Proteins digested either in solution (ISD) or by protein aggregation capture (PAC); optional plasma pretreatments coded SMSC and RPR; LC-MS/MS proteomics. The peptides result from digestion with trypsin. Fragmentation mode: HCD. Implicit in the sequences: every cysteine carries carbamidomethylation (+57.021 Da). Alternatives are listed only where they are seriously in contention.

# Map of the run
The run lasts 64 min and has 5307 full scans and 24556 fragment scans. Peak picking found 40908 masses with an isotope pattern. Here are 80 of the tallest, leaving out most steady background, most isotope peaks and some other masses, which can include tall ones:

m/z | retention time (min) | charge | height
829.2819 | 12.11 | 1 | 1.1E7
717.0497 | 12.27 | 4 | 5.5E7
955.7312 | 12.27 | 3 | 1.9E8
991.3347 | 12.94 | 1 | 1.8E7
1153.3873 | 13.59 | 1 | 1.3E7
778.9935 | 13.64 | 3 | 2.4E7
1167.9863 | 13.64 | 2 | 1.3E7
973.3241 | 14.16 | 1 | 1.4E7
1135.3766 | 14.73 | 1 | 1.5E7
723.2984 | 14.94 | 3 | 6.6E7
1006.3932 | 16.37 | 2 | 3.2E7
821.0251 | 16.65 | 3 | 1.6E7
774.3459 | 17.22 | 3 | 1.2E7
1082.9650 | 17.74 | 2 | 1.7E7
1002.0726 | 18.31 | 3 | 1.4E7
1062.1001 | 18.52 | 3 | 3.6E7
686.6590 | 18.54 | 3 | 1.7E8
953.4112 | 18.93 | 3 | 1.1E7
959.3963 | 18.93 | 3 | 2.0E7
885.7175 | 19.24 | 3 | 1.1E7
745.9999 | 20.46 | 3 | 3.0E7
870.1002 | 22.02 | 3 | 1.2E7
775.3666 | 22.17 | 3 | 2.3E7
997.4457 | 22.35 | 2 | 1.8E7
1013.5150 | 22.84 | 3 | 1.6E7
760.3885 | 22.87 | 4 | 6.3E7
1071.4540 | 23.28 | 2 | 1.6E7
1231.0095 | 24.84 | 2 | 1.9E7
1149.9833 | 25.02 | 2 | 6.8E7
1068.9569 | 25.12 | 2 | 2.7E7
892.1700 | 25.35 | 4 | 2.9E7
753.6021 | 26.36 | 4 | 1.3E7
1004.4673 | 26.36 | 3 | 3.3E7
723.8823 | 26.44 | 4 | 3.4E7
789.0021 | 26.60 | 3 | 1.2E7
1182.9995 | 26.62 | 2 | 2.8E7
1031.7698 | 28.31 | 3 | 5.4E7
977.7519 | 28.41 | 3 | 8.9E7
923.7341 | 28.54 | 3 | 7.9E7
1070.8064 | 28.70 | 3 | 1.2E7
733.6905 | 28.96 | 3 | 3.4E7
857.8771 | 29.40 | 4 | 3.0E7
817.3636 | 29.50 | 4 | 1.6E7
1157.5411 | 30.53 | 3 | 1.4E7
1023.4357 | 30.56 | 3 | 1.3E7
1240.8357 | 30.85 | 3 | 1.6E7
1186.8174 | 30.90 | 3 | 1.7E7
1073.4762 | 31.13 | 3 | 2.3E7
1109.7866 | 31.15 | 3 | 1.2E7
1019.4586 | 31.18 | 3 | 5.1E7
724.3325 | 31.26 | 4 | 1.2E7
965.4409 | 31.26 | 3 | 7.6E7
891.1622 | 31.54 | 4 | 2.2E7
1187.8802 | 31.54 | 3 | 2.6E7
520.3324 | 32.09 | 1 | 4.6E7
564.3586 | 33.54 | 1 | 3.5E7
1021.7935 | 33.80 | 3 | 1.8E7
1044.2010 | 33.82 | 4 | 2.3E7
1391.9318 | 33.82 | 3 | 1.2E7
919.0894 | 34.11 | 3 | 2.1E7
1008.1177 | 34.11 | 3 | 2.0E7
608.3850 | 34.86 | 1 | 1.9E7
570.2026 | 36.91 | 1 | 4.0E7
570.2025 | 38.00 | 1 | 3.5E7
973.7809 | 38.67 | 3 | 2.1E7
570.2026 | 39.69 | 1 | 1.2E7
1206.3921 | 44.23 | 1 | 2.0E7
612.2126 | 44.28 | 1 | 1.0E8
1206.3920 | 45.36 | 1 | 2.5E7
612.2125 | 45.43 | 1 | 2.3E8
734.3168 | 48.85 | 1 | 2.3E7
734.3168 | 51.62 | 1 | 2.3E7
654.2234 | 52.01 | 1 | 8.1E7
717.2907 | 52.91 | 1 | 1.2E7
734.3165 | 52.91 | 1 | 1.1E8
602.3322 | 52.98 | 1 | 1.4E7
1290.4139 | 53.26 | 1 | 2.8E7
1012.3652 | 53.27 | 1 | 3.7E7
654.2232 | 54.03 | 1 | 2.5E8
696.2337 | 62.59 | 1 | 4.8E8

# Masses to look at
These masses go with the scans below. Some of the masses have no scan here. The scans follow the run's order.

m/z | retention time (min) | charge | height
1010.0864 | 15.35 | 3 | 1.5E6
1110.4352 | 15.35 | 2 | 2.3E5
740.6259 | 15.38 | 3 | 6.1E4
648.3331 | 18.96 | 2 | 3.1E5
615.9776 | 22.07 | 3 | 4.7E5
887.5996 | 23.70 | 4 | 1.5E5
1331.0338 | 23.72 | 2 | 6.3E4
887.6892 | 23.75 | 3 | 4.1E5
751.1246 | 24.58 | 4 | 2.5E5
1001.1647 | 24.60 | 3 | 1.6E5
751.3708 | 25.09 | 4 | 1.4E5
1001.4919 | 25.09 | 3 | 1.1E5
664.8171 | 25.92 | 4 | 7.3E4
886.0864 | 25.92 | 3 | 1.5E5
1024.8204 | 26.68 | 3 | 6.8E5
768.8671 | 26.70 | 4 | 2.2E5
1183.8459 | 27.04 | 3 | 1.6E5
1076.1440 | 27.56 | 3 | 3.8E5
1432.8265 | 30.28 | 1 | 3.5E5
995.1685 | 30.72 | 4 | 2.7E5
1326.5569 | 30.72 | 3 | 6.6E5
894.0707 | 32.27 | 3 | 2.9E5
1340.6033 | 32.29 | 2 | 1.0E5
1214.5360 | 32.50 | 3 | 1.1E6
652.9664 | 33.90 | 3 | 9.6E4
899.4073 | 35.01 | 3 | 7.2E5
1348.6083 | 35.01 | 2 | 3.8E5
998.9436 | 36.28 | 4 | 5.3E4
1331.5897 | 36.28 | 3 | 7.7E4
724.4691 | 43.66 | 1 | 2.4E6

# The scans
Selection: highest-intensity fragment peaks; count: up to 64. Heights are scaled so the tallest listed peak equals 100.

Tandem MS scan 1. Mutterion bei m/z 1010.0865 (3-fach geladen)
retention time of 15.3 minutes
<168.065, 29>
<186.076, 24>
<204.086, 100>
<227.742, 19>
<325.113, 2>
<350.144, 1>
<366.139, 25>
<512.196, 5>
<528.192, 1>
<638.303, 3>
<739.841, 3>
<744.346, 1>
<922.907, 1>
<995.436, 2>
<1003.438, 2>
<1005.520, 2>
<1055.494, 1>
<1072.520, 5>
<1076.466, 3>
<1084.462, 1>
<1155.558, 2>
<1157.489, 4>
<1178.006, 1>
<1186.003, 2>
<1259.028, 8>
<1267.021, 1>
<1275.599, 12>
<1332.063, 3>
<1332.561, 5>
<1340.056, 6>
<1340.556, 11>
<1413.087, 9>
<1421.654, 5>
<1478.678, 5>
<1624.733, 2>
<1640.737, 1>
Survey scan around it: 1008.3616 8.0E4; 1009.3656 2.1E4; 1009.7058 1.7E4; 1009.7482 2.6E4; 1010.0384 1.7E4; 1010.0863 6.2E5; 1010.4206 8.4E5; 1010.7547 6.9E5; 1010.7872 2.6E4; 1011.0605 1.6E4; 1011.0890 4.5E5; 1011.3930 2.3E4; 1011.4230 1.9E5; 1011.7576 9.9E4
Peak annotations: no assignments
Hits: not identified

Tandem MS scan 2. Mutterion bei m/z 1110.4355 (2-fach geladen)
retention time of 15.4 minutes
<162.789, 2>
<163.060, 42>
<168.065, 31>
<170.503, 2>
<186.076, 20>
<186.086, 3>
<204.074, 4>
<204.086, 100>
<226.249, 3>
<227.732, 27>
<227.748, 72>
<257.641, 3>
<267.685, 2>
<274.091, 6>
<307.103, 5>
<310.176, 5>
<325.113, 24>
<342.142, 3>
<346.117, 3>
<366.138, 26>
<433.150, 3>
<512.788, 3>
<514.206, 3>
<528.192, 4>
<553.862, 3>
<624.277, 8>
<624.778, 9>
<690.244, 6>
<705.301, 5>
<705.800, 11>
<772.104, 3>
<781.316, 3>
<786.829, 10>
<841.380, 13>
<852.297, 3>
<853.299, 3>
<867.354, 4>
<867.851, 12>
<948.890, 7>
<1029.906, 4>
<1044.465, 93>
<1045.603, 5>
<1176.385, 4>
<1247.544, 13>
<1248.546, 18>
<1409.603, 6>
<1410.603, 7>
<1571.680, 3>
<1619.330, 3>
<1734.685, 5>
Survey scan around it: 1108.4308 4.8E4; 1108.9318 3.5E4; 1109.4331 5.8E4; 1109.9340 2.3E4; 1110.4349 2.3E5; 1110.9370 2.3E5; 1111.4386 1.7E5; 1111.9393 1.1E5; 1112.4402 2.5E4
Peak annotations: 168.065: oxonium HexNAc-2H2O | 186.076: oxonium HexNAc-H2O | 186.086: b2 | 204.086: oxonium HexNAc | 310.176: y2 | 346.117: b3 | 366.138: oxonium HexHexNAc | 433.150: b4 | 514.206: b5-H2O | 528.192: oxonium Hex2HexNAc | 624.277: Y2++ | 624.778: Y2++ isotope | 705.301: Y3++ | 841.380: Y0 | 867.354: Y5++ | 1044.465: Y1 | 1247.544: Y2 | 1248.546: Y2 isotope | 1409.603: Y3 | 1410.603: Y3 isotope | 1571.680: Y4
Hits:
1. AN[+1378.4757]CSVYK [strong]

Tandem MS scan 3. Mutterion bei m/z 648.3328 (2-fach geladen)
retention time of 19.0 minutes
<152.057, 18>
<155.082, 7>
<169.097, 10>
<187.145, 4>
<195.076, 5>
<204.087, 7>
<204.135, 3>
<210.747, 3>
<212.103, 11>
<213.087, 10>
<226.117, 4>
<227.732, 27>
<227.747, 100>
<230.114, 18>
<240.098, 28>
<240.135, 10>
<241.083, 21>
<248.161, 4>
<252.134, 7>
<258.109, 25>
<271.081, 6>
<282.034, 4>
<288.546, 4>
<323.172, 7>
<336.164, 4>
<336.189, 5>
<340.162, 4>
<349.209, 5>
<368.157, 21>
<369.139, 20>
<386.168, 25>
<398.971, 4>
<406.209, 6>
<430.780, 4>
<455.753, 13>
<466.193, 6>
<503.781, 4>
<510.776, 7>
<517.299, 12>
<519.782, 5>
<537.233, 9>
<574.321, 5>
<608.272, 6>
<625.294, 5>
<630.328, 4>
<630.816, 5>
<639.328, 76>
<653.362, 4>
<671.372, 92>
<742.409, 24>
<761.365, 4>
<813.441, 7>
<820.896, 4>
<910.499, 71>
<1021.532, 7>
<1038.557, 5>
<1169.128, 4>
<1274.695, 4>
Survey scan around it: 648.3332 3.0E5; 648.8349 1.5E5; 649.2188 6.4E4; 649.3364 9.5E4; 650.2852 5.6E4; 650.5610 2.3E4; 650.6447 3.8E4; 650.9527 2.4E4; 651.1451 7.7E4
Peak annotations: 155.082: internal-PG | 169.097: internal-PA | 226.117: internal-QP | 230.114: a2 | 240.098: b2-H2O | 240.135: internal-PAA | 241.083: b2-NH3 | 248.161: y2 | 252.134: internal-PGP | 258.109: b2 | 323.172: internal-APGP | 336.189: y7++ | 349.209: y3 | 368.157: b3-H2O | 369.139: b3-NH3 | 386.168: b3 | 455.753: y10++ | 466.193: b4-NH3 | 510.776: y11-H2O++ | 517.299: y5 | 519.782: y11++ | 537.233: b5-NH3 | 574.321: y6 | 608.272: b6-NH3 | 625.294: b6 | 639.328: p-H2O++ | 653.362: y7-H2O | 671.372: y7 | 742.409: y8 | 761.365: b8-H2O | 813.441: y9 | 910.499: y10 | 1021.532: y11-NH3 | 1038.557: y11
Hits:
1. QEQPAAPGPATTK [very strong]

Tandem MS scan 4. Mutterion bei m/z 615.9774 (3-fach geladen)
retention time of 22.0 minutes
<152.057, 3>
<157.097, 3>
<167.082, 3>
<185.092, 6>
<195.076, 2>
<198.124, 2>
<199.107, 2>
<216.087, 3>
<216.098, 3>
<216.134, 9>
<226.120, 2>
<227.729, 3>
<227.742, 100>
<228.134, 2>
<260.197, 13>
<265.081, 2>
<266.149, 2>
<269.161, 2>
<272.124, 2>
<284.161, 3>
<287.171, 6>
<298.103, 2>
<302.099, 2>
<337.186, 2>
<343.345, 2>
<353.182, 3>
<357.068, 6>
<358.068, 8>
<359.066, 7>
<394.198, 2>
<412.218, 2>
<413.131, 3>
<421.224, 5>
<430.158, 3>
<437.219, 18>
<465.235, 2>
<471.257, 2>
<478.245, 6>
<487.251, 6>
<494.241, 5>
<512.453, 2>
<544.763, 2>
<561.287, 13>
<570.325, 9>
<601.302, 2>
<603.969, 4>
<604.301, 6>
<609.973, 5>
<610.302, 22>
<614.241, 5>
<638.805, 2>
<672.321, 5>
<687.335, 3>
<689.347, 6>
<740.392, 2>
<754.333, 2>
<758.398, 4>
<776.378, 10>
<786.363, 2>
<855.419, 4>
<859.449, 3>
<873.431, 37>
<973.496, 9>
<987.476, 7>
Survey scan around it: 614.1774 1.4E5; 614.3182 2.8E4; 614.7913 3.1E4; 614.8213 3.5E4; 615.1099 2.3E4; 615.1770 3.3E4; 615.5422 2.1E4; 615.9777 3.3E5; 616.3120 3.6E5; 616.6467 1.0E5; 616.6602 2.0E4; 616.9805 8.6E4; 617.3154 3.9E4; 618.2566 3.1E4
Peak annotations: 157.097: internal-PS-CO | 167.082: internal-PS-H2O | 185.092: internal-PS | 198.124: b2-H2O | 199.107: b2-NH3 | 216.098: internal-TN | 216.134: b2 | 260.197: y2 | 266.149: internal-PSV-H2O | 269.161: b3-H2O | 284.161: internal-PSV | 287.171: b3 | 302.099: internal-GED | 421.224: b9-H2O++ | 430.158: internal-QGED | 437.219: y8++ | 471.257: b5 | 478.245: b10-H2O++ | 487.251: b10++ | 494.241: y9++ | 544.763: y10++ | 561.287: y5 | 570.325: b6 | 609.973: p-H2O+++ | 610.302: p-NH3+++ | 614.241: internal-PSQGED | 638.805: y12++ | 672.321: y6-NH3 | 689.347: y6 | 740.392: b8-H2O | 758.398: b8 | 776.378: y7 | 855.419: y8-H2O | 859.449: b9 | 873.431: y8 | 973.496: b10 | 987.476: y9
Hits:
1. SKAPSVSTTNPSQGEDLK [very strong]

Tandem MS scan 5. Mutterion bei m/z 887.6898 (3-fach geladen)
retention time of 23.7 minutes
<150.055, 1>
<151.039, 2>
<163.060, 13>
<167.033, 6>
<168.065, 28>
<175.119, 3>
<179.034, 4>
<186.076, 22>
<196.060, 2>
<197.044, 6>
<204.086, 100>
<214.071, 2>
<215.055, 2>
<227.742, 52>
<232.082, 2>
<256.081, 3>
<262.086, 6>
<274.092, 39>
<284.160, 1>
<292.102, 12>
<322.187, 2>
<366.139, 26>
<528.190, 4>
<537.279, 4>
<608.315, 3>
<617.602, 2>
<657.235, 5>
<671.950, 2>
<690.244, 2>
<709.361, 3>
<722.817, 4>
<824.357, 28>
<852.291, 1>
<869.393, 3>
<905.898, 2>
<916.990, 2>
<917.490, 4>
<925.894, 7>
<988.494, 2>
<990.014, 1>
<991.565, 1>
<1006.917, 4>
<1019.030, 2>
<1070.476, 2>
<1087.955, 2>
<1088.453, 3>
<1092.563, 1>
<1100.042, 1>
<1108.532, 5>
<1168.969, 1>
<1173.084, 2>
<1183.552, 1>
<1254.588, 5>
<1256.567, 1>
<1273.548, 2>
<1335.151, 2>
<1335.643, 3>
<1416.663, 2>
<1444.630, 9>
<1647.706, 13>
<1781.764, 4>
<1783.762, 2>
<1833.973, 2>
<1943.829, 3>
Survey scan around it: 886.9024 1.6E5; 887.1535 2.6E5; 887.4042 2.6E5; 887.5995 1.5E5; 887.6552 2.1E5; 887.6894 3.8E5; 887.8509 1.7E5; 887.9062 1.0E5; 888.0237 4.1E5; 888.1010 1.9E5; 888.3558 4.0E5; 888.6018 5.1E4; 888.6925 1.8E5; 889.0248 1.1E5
Peak annotations: 168.065: oxonium HexNAc-2H2O | 175.119: y1 | 186.076: oxonium HexNAc-H2O | 204.086: oxonium HexNAc | 262.086: b2 | 322.187: y2 | 366.139: oxonium HexHexNAc | 528.190: oxonium Hex2HexNAc | 537.279: y4 | 608.315: y5 | 617.602: Y2+++ | 709.361: y6 | 722.817: Y0++ | 824.357: Y1++ | 869.393: y7 | 925.894: Y2++ | 1006.917: Y3++ | 1070.476: y9 | 1087.955: Y4++ | 1088.453: Y4++ isotope | 1168.969: Y5++ | 1183.552: y10 | 1444.630: Y0 | 1647.706: Y1
Hits:
1. TCLSNCTASQFR carrying about 1216 Da of N-glycan of unsettled composition [strong]

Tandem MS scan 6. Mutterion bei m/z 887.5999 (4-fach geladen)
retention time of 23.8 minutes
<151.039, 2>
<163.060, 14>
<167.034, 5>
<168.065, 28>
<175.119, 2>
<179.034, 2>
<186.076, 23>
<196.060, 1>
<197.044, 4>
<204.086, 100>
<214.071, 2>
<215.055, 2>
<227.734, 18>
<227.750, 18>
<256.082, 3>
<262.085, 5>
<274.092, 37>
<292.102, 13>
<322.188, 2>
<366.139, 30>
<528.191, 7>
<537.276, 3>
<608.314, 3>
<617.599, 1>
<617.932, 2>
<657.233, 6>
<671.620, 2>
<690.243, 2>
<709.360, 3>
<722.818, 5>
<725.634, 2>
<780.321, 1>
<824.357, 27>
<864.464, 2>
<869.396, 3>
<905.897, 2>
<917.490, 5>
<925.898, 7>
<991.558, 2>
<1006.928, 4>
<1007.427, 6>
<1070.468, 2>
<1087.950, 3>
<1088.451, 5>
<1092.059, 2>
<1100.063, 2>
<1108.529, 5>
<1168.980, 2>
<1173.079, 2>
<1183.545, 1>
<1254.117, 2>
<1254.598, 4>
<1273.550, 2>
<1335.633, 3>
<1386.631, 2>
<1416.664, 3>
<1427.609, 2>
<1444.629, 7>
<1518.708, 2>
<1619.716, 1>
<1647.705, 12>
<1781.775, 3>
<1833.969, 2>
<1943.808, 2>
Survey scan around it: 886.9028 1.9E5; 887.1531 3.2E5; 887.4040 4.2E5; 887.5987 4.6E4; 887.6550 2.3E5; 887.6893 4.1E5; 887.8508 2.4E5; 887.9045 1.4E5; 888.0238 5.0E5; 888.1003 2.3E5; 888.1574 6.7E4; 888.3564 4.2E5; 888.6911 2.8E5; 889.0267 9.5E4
Peak annotations: 168.065: oxonium HexNAc-2H2O | 175.119: y1 | 186.076: oxonium HexNAc-H2O | 204.086: oxonium HexNAc | 262.085: b2 | 274.092: oxonium NeuAc-H2O | 292.102: oxonium NeuAc | 322.188: y2 | 366.139: oxonium HexHexNAc | 528.191: oxonium Hex2HexNAc | 537.276: y4 | 608.314: y5 | 617.599: Y2+++ | 617.932: Y2+++ isotope | 657.233: oxonium HexHexNAcNeuAc | 671.620: Y3+++ | 709.360: y6 | 722.818: Y0++ | 725.634: Y4+++ | 824.357: Y1++ | 869.396: y7 | 925.898: Y2++ | 1006.928: Y3++ | 1007.427: Y3++ isotope | 1070.468: y9 | 1087.950: Y4++ | 1088.451: Y4++ isotope | 1168.980: Y5++ | 1183.545: y10 | 1444.629: Y0 | 1647.705: Y1
Hits:
1. TCLSNCTASQFR carrying about 2101 Da of N-glycan of unsettled composition, taking the precursor as the M+2 isotope peak [strong]

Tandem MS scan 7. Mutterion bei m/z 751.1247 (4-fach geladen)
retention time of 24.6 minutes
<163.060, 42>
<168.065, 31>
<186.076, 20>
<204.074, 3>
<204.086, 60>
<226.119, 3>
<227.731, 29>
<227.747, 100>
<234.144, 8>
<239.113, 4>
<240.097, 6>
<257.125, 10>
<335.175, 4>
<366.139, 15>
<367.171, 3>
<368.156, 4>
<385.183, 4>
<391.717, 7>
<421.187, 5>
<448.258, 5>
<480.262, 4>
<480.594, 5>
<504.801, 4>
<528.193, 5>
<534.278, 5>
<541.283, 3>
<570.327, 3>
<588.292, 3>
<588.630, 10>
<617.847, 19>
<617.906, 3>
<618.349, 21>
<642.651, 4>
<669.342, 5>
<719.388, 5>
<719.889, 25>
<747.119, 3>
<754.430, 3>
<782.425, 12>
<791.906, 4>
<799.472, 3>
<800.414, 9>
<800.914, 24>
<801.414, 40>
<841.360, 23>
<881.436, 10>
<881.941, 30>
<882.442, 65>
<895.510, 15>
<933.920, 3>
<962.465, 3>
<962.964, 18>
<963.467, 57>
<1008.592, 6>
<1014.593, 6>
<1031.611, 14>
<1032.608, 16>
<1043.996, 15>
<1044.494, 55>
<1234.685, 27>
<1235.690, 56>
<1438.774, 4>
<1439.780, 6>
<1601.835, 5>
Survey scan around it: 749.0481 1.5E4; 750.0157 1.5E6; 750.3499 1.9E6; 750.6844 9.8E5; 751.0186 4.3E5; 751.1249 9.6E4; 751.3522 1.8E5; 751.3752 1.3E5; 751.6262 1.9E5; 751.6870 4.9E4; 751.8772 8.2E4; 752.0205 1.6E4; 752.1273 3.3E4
Peak annotations: 335.175: b5++ | 391.717: b6++ | 421.187: y7++ | 448.258: b7++ | 504.801: b8++ | 541.283: b4 | 669.342: b5 | 754.430: a6 | 782.425: b6 | 841.360: y7 | 895.510: b7 | 1008.592: b8
Hits:
1. RQQQQLLIQQQQQQQQQPQQNHMS [strong]

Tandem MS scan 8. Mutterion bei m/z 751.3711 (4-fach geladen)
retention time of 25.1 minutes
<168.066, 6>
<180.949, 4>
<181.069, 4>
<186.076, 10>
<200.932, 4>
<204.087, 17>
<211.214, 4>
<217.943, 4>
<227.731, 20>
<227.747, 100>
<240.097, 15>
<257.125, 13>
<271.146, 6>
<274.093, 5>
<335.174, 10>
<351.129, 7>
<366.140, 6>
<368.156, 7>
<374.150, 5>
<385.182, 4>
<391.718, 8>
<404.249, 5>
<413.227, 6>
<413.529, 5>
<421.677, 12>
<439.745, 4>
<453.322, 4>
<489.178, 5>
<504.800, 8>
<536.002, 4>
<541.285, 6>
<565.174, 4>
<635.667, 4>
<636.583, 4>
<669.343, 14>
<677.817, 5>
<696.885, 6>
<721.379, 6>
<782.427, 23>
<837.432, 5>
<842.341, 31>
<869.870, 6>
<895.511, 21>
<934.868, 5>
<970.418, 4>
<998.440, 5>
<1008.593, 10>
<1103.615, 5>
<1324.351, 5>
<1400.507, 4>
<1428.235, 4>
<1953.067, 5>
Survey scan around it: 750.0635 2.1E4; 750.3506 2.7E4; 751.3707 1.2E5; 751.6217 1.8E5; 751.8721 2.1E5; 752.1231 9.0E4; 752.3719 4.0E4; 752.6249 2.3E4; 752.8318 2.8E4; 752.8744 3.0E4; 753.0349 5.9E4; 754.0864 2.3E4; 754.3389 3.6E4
Relative to scan 7, the neutral mass is about 0.99 Da heavier. Shared peaks include scan 7's b4, b5, b5++, b6, b6++, b7, b8 and b8++. Shifted by that mass, divided by the ion's charge: that scan's y7 to 842.341, y7++ to 421.677.
Peak annotations: 271.146: b4++ | 335.174: b5++ | 374.150: y3 | 385.182: internal-QQQ | 391.718: b6++ | 413.227: b3 | 421.677: y7++ | 439.745: b7-NH3++ | 489.178: y4 | 504.800: b8++ | 541.285: b4 | 669.343: b5 | 696.885: b11++ | 782.427: b6 | 842.341: y7 | 869.870: y14++ | 895.511: b7 | 970.418: y8 | 1008.593: b8
Hits:
1. RQQQQLLIQQQQQQQQQPQQN[+0.9840]HMS [strong]

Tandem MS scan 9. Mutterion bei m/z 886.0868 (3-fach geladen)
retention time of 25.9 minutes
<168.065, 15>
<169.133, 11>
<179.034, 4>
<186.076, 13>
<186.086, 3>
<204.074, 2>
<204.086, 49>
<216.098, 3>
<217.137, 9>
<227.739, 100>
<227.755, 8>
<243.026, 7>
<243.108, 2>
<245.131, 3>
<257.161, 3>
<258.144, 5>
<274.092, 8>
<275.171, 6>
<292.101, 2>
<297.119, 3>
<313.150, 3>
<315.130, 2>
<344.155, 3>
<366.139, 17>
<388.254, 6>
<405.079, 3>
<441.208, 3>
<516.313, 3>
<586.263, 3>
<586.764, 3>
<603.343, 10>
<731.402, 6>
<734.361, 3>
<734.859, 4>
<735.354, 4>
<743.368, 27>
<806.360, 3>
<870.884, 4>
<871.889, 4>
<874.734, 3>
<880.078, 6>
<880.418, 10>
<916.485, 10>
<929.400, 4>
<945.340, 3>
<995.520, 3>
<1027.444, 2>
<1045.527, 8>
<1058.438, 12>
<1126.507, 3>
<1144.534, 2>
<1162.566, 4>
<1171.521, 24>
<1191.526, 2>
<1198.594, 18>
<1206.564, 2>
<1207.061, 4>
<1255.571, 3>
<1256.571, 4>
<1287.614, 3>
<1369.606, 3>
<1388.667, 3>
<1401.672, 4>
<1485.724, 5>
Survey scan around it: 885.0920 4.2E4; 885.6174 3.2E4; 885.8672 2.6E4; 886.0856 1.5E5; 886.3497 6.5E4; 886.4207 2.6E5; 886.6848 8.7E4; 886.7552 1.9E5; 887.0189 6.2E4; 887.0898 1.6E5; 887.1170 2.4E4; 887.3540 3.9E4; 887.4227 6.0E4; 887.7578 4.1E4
Peak annotations: 216.098: internal-TGG | 217.137: a2 | 243.108: internal-GGQ | 245.131: b2 | 257.161: y2-H2O | 258.144: y2-NH3 | 275.171: y2 | 297.119: internal-GQE-H2O | 313.150: internal-PTGG | 315.130: internal-GQE | 344.155: internal-QQS | 388.254: y3 | 441.208: internal-PTGGQ | 516.313: y4 | 586.263: b10++ | 586.764: b10++ isotope | 603.343: y5 | 731.402: y6 | 734.361: y14-H2O++ | 734.859: y14-NH3++ | 743.368: y14++ | 806.360: b15++ | 870.884: b16++ | 880.078: p-H2O+++ | 880.418: p-NH3+++ | 916.485: y8 | 929.400: b8 | 1027.444: b19++ | 1045.527: y9 | 1058.438: b9 | 1171.521: b10 | 1191.526: b22++ | 1206.564: y22++ | 1207.061: y22++ isotope | 1255.571: b23++ | 1287.614: y12 | 1369.606: b12 | 1388.667: y13 | 1485.724: y14
Hits:
1. LMGCTTHQELPTGGQEGQQSQLQK [very strong]

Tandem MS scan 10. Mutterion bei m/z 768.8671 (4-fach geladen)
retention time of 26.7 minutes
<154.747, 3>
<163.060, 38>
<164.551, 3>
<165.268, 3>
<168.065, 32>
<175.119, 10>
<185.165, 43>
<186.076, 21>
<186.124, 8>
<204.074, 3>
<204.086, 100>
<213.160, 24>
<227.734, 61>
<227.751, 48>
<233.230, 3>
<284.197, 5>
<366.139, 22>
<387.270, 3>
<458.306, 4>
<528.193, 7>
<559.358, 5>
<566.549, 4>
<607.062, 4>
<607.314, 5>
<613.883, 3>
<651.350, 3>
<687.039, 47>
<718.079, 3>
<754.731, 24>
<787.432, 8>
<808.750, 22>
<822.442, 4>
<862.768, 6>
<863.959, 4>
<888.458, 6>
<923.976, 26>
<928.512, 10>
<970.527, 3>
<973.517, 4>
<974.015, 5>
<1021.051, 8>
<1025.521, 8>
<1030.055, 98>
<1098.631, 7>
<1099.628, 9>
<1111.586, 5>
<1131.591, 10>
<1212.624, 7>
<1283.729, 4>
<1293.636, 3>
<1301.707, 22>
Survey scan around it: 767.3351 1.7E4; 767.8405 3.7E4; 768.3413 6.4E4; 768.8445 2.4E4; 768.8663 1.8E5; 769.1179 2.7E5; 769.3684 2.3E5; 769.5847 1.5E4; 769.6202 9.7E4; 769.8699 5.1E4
Peak annotations: 168.065: oxonium HexNAc-2H2O | 175.119: y1 | 185.165: a2 | 186.076: oxonium HexNAc-H2O | 186.124: internal-GK | 204.086: oxonium HexNAc | 213.160: b2 | 284.197: b3 | 366.139: oxonium HexHexNAc | 387.270: y3 | 458.306: y4 | 528.193: oxonium Hex2HexNAc | 559.358: y5 | 687.039: Y1+++ | 754.731: Y2+++ | 808.750: Y3+++ | 822.442: y16++ | 862.768: Y4+++ | 928.512: Y0++ | 1030.055: Y1++ | 1098.631: y10 | 1099.628: y10 isotope | 1131.591: Y2++ | 1212.624: Y3++ | 1283.729: y12 | 1293.636: Y4++
Hits:
1. IVASDSGKPSLN[+1216.4229]QTALVR [strong]

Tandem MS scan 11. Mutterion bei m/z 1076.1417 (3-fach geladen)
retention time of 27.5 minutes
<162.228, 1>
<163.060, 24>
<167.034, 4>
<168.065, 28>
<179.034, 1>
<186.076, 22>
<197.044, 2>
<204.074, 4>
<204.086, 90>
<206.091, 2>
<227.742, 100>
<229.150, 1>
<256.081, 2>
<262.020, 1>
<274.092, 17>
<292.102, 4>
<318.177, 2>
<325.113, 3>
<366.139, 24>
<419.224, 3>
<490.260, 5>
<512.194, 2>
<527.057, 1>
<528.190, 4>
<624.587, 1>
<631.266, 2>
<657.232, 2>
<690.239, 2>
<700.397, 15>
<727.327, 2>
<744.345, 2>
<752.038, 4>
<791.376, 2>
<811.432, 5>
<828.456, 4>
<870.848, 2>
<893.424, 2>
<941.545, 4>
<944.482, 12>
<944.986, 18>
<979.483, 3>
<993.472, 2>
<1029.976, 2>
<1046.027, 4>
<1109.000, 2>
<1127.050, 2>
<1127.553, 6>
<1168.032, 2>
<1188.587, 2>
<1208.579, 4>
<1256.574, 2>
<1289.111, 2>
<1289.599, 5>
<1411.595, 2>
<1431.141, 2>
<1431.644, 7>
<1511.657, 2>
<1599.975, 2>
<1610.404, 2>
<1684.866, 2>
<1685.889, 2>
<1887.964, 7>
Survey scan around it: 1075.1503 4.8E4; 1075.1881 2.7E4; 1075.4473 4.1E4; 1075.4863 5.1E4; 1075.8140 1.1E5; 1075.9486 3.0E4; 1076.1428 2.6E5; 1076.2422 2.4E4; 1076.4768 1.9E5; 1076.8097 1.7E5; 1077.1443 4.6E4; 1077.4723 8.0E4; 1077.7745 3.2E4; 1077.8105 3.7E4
Peak annotations: 168.065: oxonium HexNAc-2H2O | 186.076: oxonium HexNAc-H2O | 204.086: oxonium HexNAc | 318.177: y3 | 366.139: oxonium HexHexNAc | 419.224: y4 | 490.260: y5 | 528.190: oxonium Hex2HexNAc | 631.266: b6 | 700.397: y7 | 727.327: b7-NH3 | 744.345: b7 | 811.432: y8-NH3 | 828.456: y8 | 941.545: y9 | 944.482: Y1++ | 944.986: Y1++ isotope | 1046.027: Y2++ | 1127.050: Y3++ | 1127.553: Y3++ isotope | 1289.111: Y5++ | 1887.964: Y1
Hits:
1. TNQSAELIQPIATNGK plus an N-glycan near 1541 Da; its composition is open, taking the precursor as the M+1 isotope peak [strong]

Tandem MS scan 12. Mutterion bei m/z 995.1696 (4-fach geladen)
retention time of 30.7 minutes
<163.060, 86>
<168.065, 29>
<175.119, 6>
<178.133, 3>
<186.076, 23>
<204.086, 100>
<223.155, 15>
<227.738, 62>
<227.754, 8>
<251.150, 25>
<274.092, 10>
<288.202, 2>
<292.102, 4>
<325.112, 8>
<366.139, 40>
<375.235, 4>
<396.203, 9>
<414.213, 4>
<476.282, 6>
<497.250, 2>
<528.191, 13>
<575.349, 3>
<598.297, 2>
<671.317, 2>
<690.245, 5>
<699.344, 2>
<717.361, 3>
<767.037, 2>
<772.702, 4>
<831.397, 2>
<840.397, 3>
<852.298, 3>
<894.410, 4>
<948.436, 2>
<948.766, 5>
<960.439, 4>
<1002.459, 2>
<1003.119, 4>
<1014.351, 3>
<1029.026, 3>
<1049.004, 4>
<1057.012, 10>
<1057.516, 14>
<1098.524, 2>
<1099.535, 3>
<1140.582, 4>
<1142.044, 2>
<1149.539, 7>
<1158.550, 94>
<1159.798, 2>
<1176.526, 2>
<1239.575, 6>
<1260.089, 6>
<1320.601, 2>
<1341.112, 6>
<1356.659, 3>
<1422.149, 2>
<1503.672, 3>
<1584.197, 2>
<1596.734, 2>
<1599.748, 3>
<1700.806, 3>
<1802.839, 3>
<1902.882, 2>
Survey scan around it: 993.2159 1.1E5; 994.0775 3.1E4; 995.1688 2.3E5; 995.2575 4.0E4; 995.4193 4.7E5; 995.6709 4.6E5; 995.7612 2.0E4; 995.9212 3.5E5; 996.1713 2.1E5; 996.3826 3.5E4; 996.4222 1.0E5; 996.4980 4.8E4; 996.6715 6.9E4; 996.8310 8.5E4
Peak annotations: 168.065: oxonium HexNAc-2H2O | 175.119: y1 | 186.076: oxonium HexNAc-H2O | 204.086: oxonium HexNAc | 223.155: a2 | 251.150: b2 | 288.202: y2 | 366.139: oxonium HexHexNAc | 375.235: y3 | 396.203: b3-H2O | 414.213: b3 | 476.282: y4 | 497.250: b4-H2O | 528.191: oxonium Hex2HexNAc | 575.349: y5 | 598.297: b5-H2O | 699.344: b6-H2O | 717.361: b6 | 772.702: Y1+++ | 831.397: b8 | 840.397: Y2+++ | 894.410: Y3+++ | 948.436: Y4+++ | 948.766: Y4+++ isotope | 960.439: b9 | 1057.012: Y0++ | 1057.516: Y0++ isotope | 1158.550: Y1++ | 1176.526: b11 | 1260.089: Y2++ | 1341.112: Y3++ | 1422.149: Y4++
Hits:
1. HLYTTTGGETDFTNVTSLR with an N-glycan of about 1865 Da, composition not settled [strong]

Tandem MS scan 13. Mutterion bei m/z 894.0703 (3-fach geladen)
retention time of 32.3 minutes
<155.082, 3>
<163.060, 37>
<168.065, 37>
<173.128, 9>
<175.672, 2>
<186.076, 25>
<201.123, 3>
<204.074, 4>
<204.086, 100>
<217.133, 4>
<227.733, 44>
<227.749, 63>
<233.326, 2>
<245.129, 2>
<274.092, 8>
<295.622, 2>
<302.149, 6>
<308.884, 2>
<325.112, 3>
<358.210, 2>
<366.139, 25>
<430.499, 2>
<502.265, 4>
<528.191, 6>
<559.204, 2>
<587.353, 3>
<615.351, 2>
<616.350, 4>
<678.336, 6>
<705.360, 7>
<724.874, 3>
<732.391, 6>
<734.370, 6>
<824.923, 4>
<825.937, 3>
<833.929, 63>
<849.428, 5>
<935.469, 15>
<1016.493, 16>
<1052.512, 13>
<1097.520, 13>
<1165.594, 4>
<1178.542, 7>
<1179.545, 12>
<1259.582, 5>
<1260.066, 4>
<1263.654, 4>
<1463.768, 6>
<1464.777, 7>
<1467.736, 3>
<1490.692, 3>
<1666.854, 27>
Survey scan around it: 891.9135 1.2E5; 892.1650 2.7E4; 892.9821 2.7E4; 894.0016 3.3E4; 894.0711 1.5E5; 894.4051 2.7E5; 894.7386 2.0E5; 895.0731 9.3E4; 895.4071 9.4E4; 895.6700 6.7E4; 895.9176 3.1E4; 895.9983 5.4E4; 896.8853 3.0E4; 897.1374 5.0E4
Peak annotations: 155.082: internal-GP | 168.065: oxonium HexNAc-2H2O | 173.128: a2 | 186.076: oxonium HexNAc-H2O | 201.123: b2 | 204.086: oxonium HexNAc | 217.133: internal-PF-CO | 245.129: internal-PF | 302.149: internal-GPF | 358.210: internal-PFL | 366.139: oxonium HexHexNAc | 502.265: b5 | 528.191: oxonium Hex2HexNAc | 587.353: a6 | 615.351: b6 | 732.391: Y0++ | 833.929: Y1++ | 849.428: y8 | 935.469: Y2++ | 1016.493: Y3++ | 1097.520: Y4++ | 1178.542: Y5++ | 1263.654: y12 | 1463.768: Y0 | 1464.777: Y0 isotope | 1666.854: Y1
Hits:
1. SLGPFLSTEN[+1216.4229]ATVK [strong]

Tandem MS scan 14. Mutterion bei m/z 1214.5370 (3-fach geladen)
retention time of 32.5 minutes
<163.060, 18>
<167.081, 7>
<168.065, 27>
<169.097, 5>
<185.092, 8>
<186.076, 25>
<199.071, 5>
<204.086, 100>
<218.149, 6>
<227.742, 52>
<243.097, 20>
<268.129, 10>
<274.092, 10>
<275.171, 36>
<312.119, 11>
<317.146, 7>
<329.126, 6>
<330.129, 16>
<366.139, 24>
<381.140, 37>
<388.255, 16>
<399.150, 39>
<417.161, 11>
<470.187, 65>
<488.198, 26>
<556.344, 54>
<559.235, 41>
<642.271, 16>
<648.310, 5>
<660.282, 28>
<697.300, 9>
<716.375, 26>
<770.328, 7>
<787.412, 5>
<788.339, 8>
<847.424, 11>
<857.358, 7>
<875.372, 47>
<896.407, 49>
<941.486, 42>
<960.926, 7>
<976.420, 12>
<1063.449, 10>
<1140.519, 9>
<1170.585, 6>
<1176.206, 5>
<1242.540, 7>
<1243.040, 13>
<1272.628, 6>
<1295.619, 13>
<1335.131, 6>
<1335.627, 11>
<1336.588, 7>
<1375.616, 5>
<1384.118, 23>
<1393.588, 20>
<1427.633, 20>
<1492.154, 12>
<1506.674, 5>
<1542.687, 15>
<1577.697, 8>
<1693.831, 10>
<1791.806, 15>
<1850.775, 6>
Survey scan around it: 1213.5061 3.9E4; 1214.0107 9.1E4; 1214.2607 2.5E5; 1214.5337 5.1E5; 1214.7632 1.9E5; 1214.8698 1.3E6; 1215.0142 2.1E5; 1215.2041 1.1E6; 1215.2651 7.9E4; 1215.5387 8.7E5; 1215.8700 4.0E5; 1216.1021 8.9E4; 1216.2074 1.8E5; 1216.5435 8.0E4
Peak annotations: 896.407: y8-H2O | 976.420: b19++ | 1243.040: y24++
Hits:
1. RQQQPSSPCSSTSSSTASSCSSSPRTHESASVER as its M+1 isotope [very weak]

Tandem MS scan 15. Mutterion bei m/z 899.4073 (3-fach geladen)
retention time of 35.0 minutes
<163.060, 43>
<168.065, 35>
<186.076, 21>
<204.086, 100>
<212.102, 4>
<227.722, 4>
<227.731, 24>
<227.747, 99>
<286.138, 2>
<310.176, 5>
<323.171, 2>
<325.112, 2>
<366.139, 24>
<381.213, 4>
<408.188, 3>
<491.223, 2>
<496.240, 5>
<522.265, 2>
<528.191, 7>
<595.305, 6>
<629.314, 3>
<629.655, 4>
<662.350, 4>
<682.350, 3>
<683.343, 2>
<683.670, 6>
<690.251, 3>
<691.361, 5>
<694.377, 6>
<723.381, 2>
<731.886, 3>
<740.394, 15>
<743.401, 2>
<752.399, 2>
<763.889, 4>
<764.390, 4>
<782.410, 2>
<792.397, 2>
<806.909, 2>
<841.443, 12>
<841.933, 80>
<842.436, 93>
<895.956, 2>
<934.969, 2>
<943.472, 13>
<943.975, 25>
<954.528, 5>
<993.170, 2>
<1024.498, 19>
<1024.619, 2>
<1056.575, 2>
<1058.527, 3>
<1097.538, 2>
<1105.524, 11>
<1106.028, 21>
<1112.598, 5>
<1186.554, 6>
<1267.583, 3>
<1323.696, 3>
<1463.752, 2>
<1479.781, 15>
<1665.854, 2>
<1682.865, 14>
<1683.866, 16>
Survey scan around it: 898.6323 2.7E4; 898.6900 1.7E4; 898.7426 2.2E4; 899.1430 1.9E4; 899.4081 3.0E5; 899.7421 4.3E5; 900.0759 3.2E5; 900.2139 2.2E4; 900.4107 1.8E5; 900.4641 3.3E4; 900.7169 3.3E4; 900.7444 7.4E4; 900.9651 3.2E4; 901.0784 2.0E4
Peak annotations: 168.065: oxonium HexNAc-2H2O | 186.076: oxonium HexNAc-H2O | 204.086: oxonium HexNAc | 212.102: internal-PN | 286.138: internal-VDA | 310.176: y2 | 366.139: oxonium HexHexNAc | 381.213: y3 | 408.188: b5-NH3 | 496.240: y4 | 528.191: oxonium Hex2HexNAc | 595.305: y5 | 629.314: Y2+++ | 662.350: y12++ | 682.350: y13-NH3++ | 683.343: Y3+++ | 694.377: y6 | 740.394: Y0++ | 841.443: y7 | 841.933: Y1++ | 842.436: Y1++ isotope | 943.472: Y2++ | 943.975: Y2++ isotope | 954.528: y8 | 1024.498: Y3++ | 1105.524: Y4++ | 1106.028: Y4++ isotope | 1112.598: y10 | 1186.554: Y5++ | 1323.696: y12 | 1479.781: Y0 | 1682.865: Y1 | 1683.866: Y1 isotope
Hits:
1. VGPN[+1216.4229]GTLFVVDAYK [strong]

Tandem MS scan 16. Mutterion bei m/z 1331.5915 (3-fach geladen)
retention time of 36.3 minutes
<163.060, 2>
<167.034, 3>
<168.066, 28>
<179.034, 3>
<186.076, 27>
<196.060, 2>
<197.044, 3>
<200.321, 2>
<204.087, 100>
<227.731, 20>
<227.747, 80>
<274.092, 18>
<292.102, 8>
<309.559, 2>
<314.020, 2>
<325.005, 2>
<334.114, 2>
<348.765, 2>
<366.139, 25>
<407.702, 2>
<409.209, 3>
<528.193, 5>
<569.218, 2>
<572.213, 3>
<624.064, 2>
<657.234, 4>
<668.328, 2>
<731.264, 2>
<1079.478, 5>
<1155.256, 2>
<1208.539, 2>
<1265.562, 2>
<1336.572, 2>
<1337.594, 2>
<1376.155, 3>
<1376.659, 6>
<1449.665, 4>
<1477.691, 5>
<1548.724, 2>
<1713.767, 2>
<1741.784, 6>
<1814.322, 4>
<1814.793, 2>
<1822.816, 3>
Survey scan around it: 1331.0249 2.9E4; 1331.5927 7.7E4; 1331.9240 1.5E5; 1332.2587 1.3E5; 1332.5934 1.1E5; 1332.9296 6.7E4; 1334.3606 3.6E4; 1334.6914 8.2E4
Peak annotations: 168.066: oxonium HexNAc-2H2O | 186.076: oxonium HexNAc-H2O | 204.087: oxonium HexNAc | 366.139: oxonium HexHexNAc | 409.209: y3 | 528.193: oxonium Hex2HexNAc | 572.213: internal-PGDCAA | 668.328: b6-NH3 | 1079.478: y10 | 1208.539: y11 | 1336.572: y12 | 1376.155: Y1++ | 1376.659: Y1++ isotope | 1449.665: y13 | 1477.691: Y2++ | 1548.724: y14
Hits:
1. ELLSNQSEVVLQEPGDCAAVFDK carrying about 1445 Da of N-glycan of unsettled composition [strong]

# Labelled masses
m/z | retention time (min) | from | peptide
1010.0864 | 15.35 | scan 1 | unknown
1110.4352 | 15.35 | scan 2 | AN[+1378.4757]CSVYK
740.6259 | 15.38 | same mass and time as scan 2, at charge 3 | AN[+1378.4757]CSVYK
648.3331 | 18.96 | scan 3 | QEQPAAPGPATTK
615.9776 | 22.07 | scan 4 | SKAPSVSTTNPSQGEDLK
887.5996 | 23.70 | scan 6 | TCLSNCTASQFR carrying about 2101 Da of N-glycan of unsettled composition, taking the precursor as the M+2 isotope peak
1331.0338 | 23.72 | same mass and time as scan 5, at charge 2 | TCLSNCTASQFR carrying about 1216 Da of N-glycan of unsettled composition
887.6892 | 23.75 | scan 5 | TCLSNCTASQFR plus an N-glycan near 1216 Da; its composition is open
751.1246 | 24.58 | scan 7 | RQQQQLLIQQQQQQQQQPQQNHMS
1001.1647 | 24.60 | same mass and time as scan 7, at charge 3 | RQQQQLLIQQQQQQQQQPQQNHMS
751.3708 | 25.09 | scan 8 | RQQQQLLIQQQQQQQQQPQQN[+0.9840]HMS
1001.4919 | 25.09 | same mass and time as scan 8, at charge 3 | RQQQQLLIQQQQQQQQQPQQN[+0.9840]HMS
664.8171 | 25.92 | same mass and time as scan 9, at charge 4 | LMGCTTHQELPTGGQEGQQSQLQK
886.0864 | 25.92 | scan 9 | LMGCTTHQELPTGGQEGQQSQLQK
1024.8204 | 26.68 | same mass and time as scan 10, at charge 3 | IVASDSGKPSLN[+1216.4229]QTALVR
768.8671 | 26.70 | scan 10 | IVASDSGKPSLN[+1216.4229]QTALVR
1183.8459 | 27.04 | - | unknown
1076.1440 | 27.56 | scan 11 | TNQSAELIQPIATNGK plus an N-glycan near 1541 Da; its composition is open, taking the precursor as the M+1 isotope peak
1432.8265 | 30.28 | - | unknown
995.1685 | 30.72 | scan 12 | HLYTTTGGETDFTNVTSLR, glycosylated (about 1865 Da of glycan, composition uncertain)
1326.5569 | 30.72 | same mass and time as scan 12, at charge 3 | HLYTTTGGETDFTNVTSLR carrying about 1865 Da of N-glycan of unsettled composition
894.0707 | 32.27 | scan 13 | SLGPFLSTEN[+1216.4229]ATVK
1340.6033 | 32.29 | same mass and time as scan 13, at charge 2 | SLGPFLSTEN[+1216.4229]ATVK
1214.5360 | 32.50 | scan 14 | RQQQPSSPCSSTSSSTASSCSSSPRTHESASVER as its M+1 isotope (only a guess)
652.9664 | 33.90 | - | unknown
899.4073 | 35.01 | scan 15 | VGPN[+1216.4229]GTLFVVDAYK
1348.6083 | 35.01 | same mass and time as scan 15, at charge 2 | VGPN[+1216.4229]GTLFVVDAYK
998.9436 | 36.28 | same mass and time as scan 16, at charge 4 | ELLSNQSEVVLQEPGDCAAVFDK with an N-glycan of about 1445 Da, composition not settled
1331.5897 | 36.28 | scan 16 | ELLSNQSEVVLQEPGDCAAVFDK carrying about 1445 Da of N-glycan of unsettled composition
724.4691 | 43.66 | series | probably an ethoxylated polymer, one of a series 44.026 Da apart in neutral mass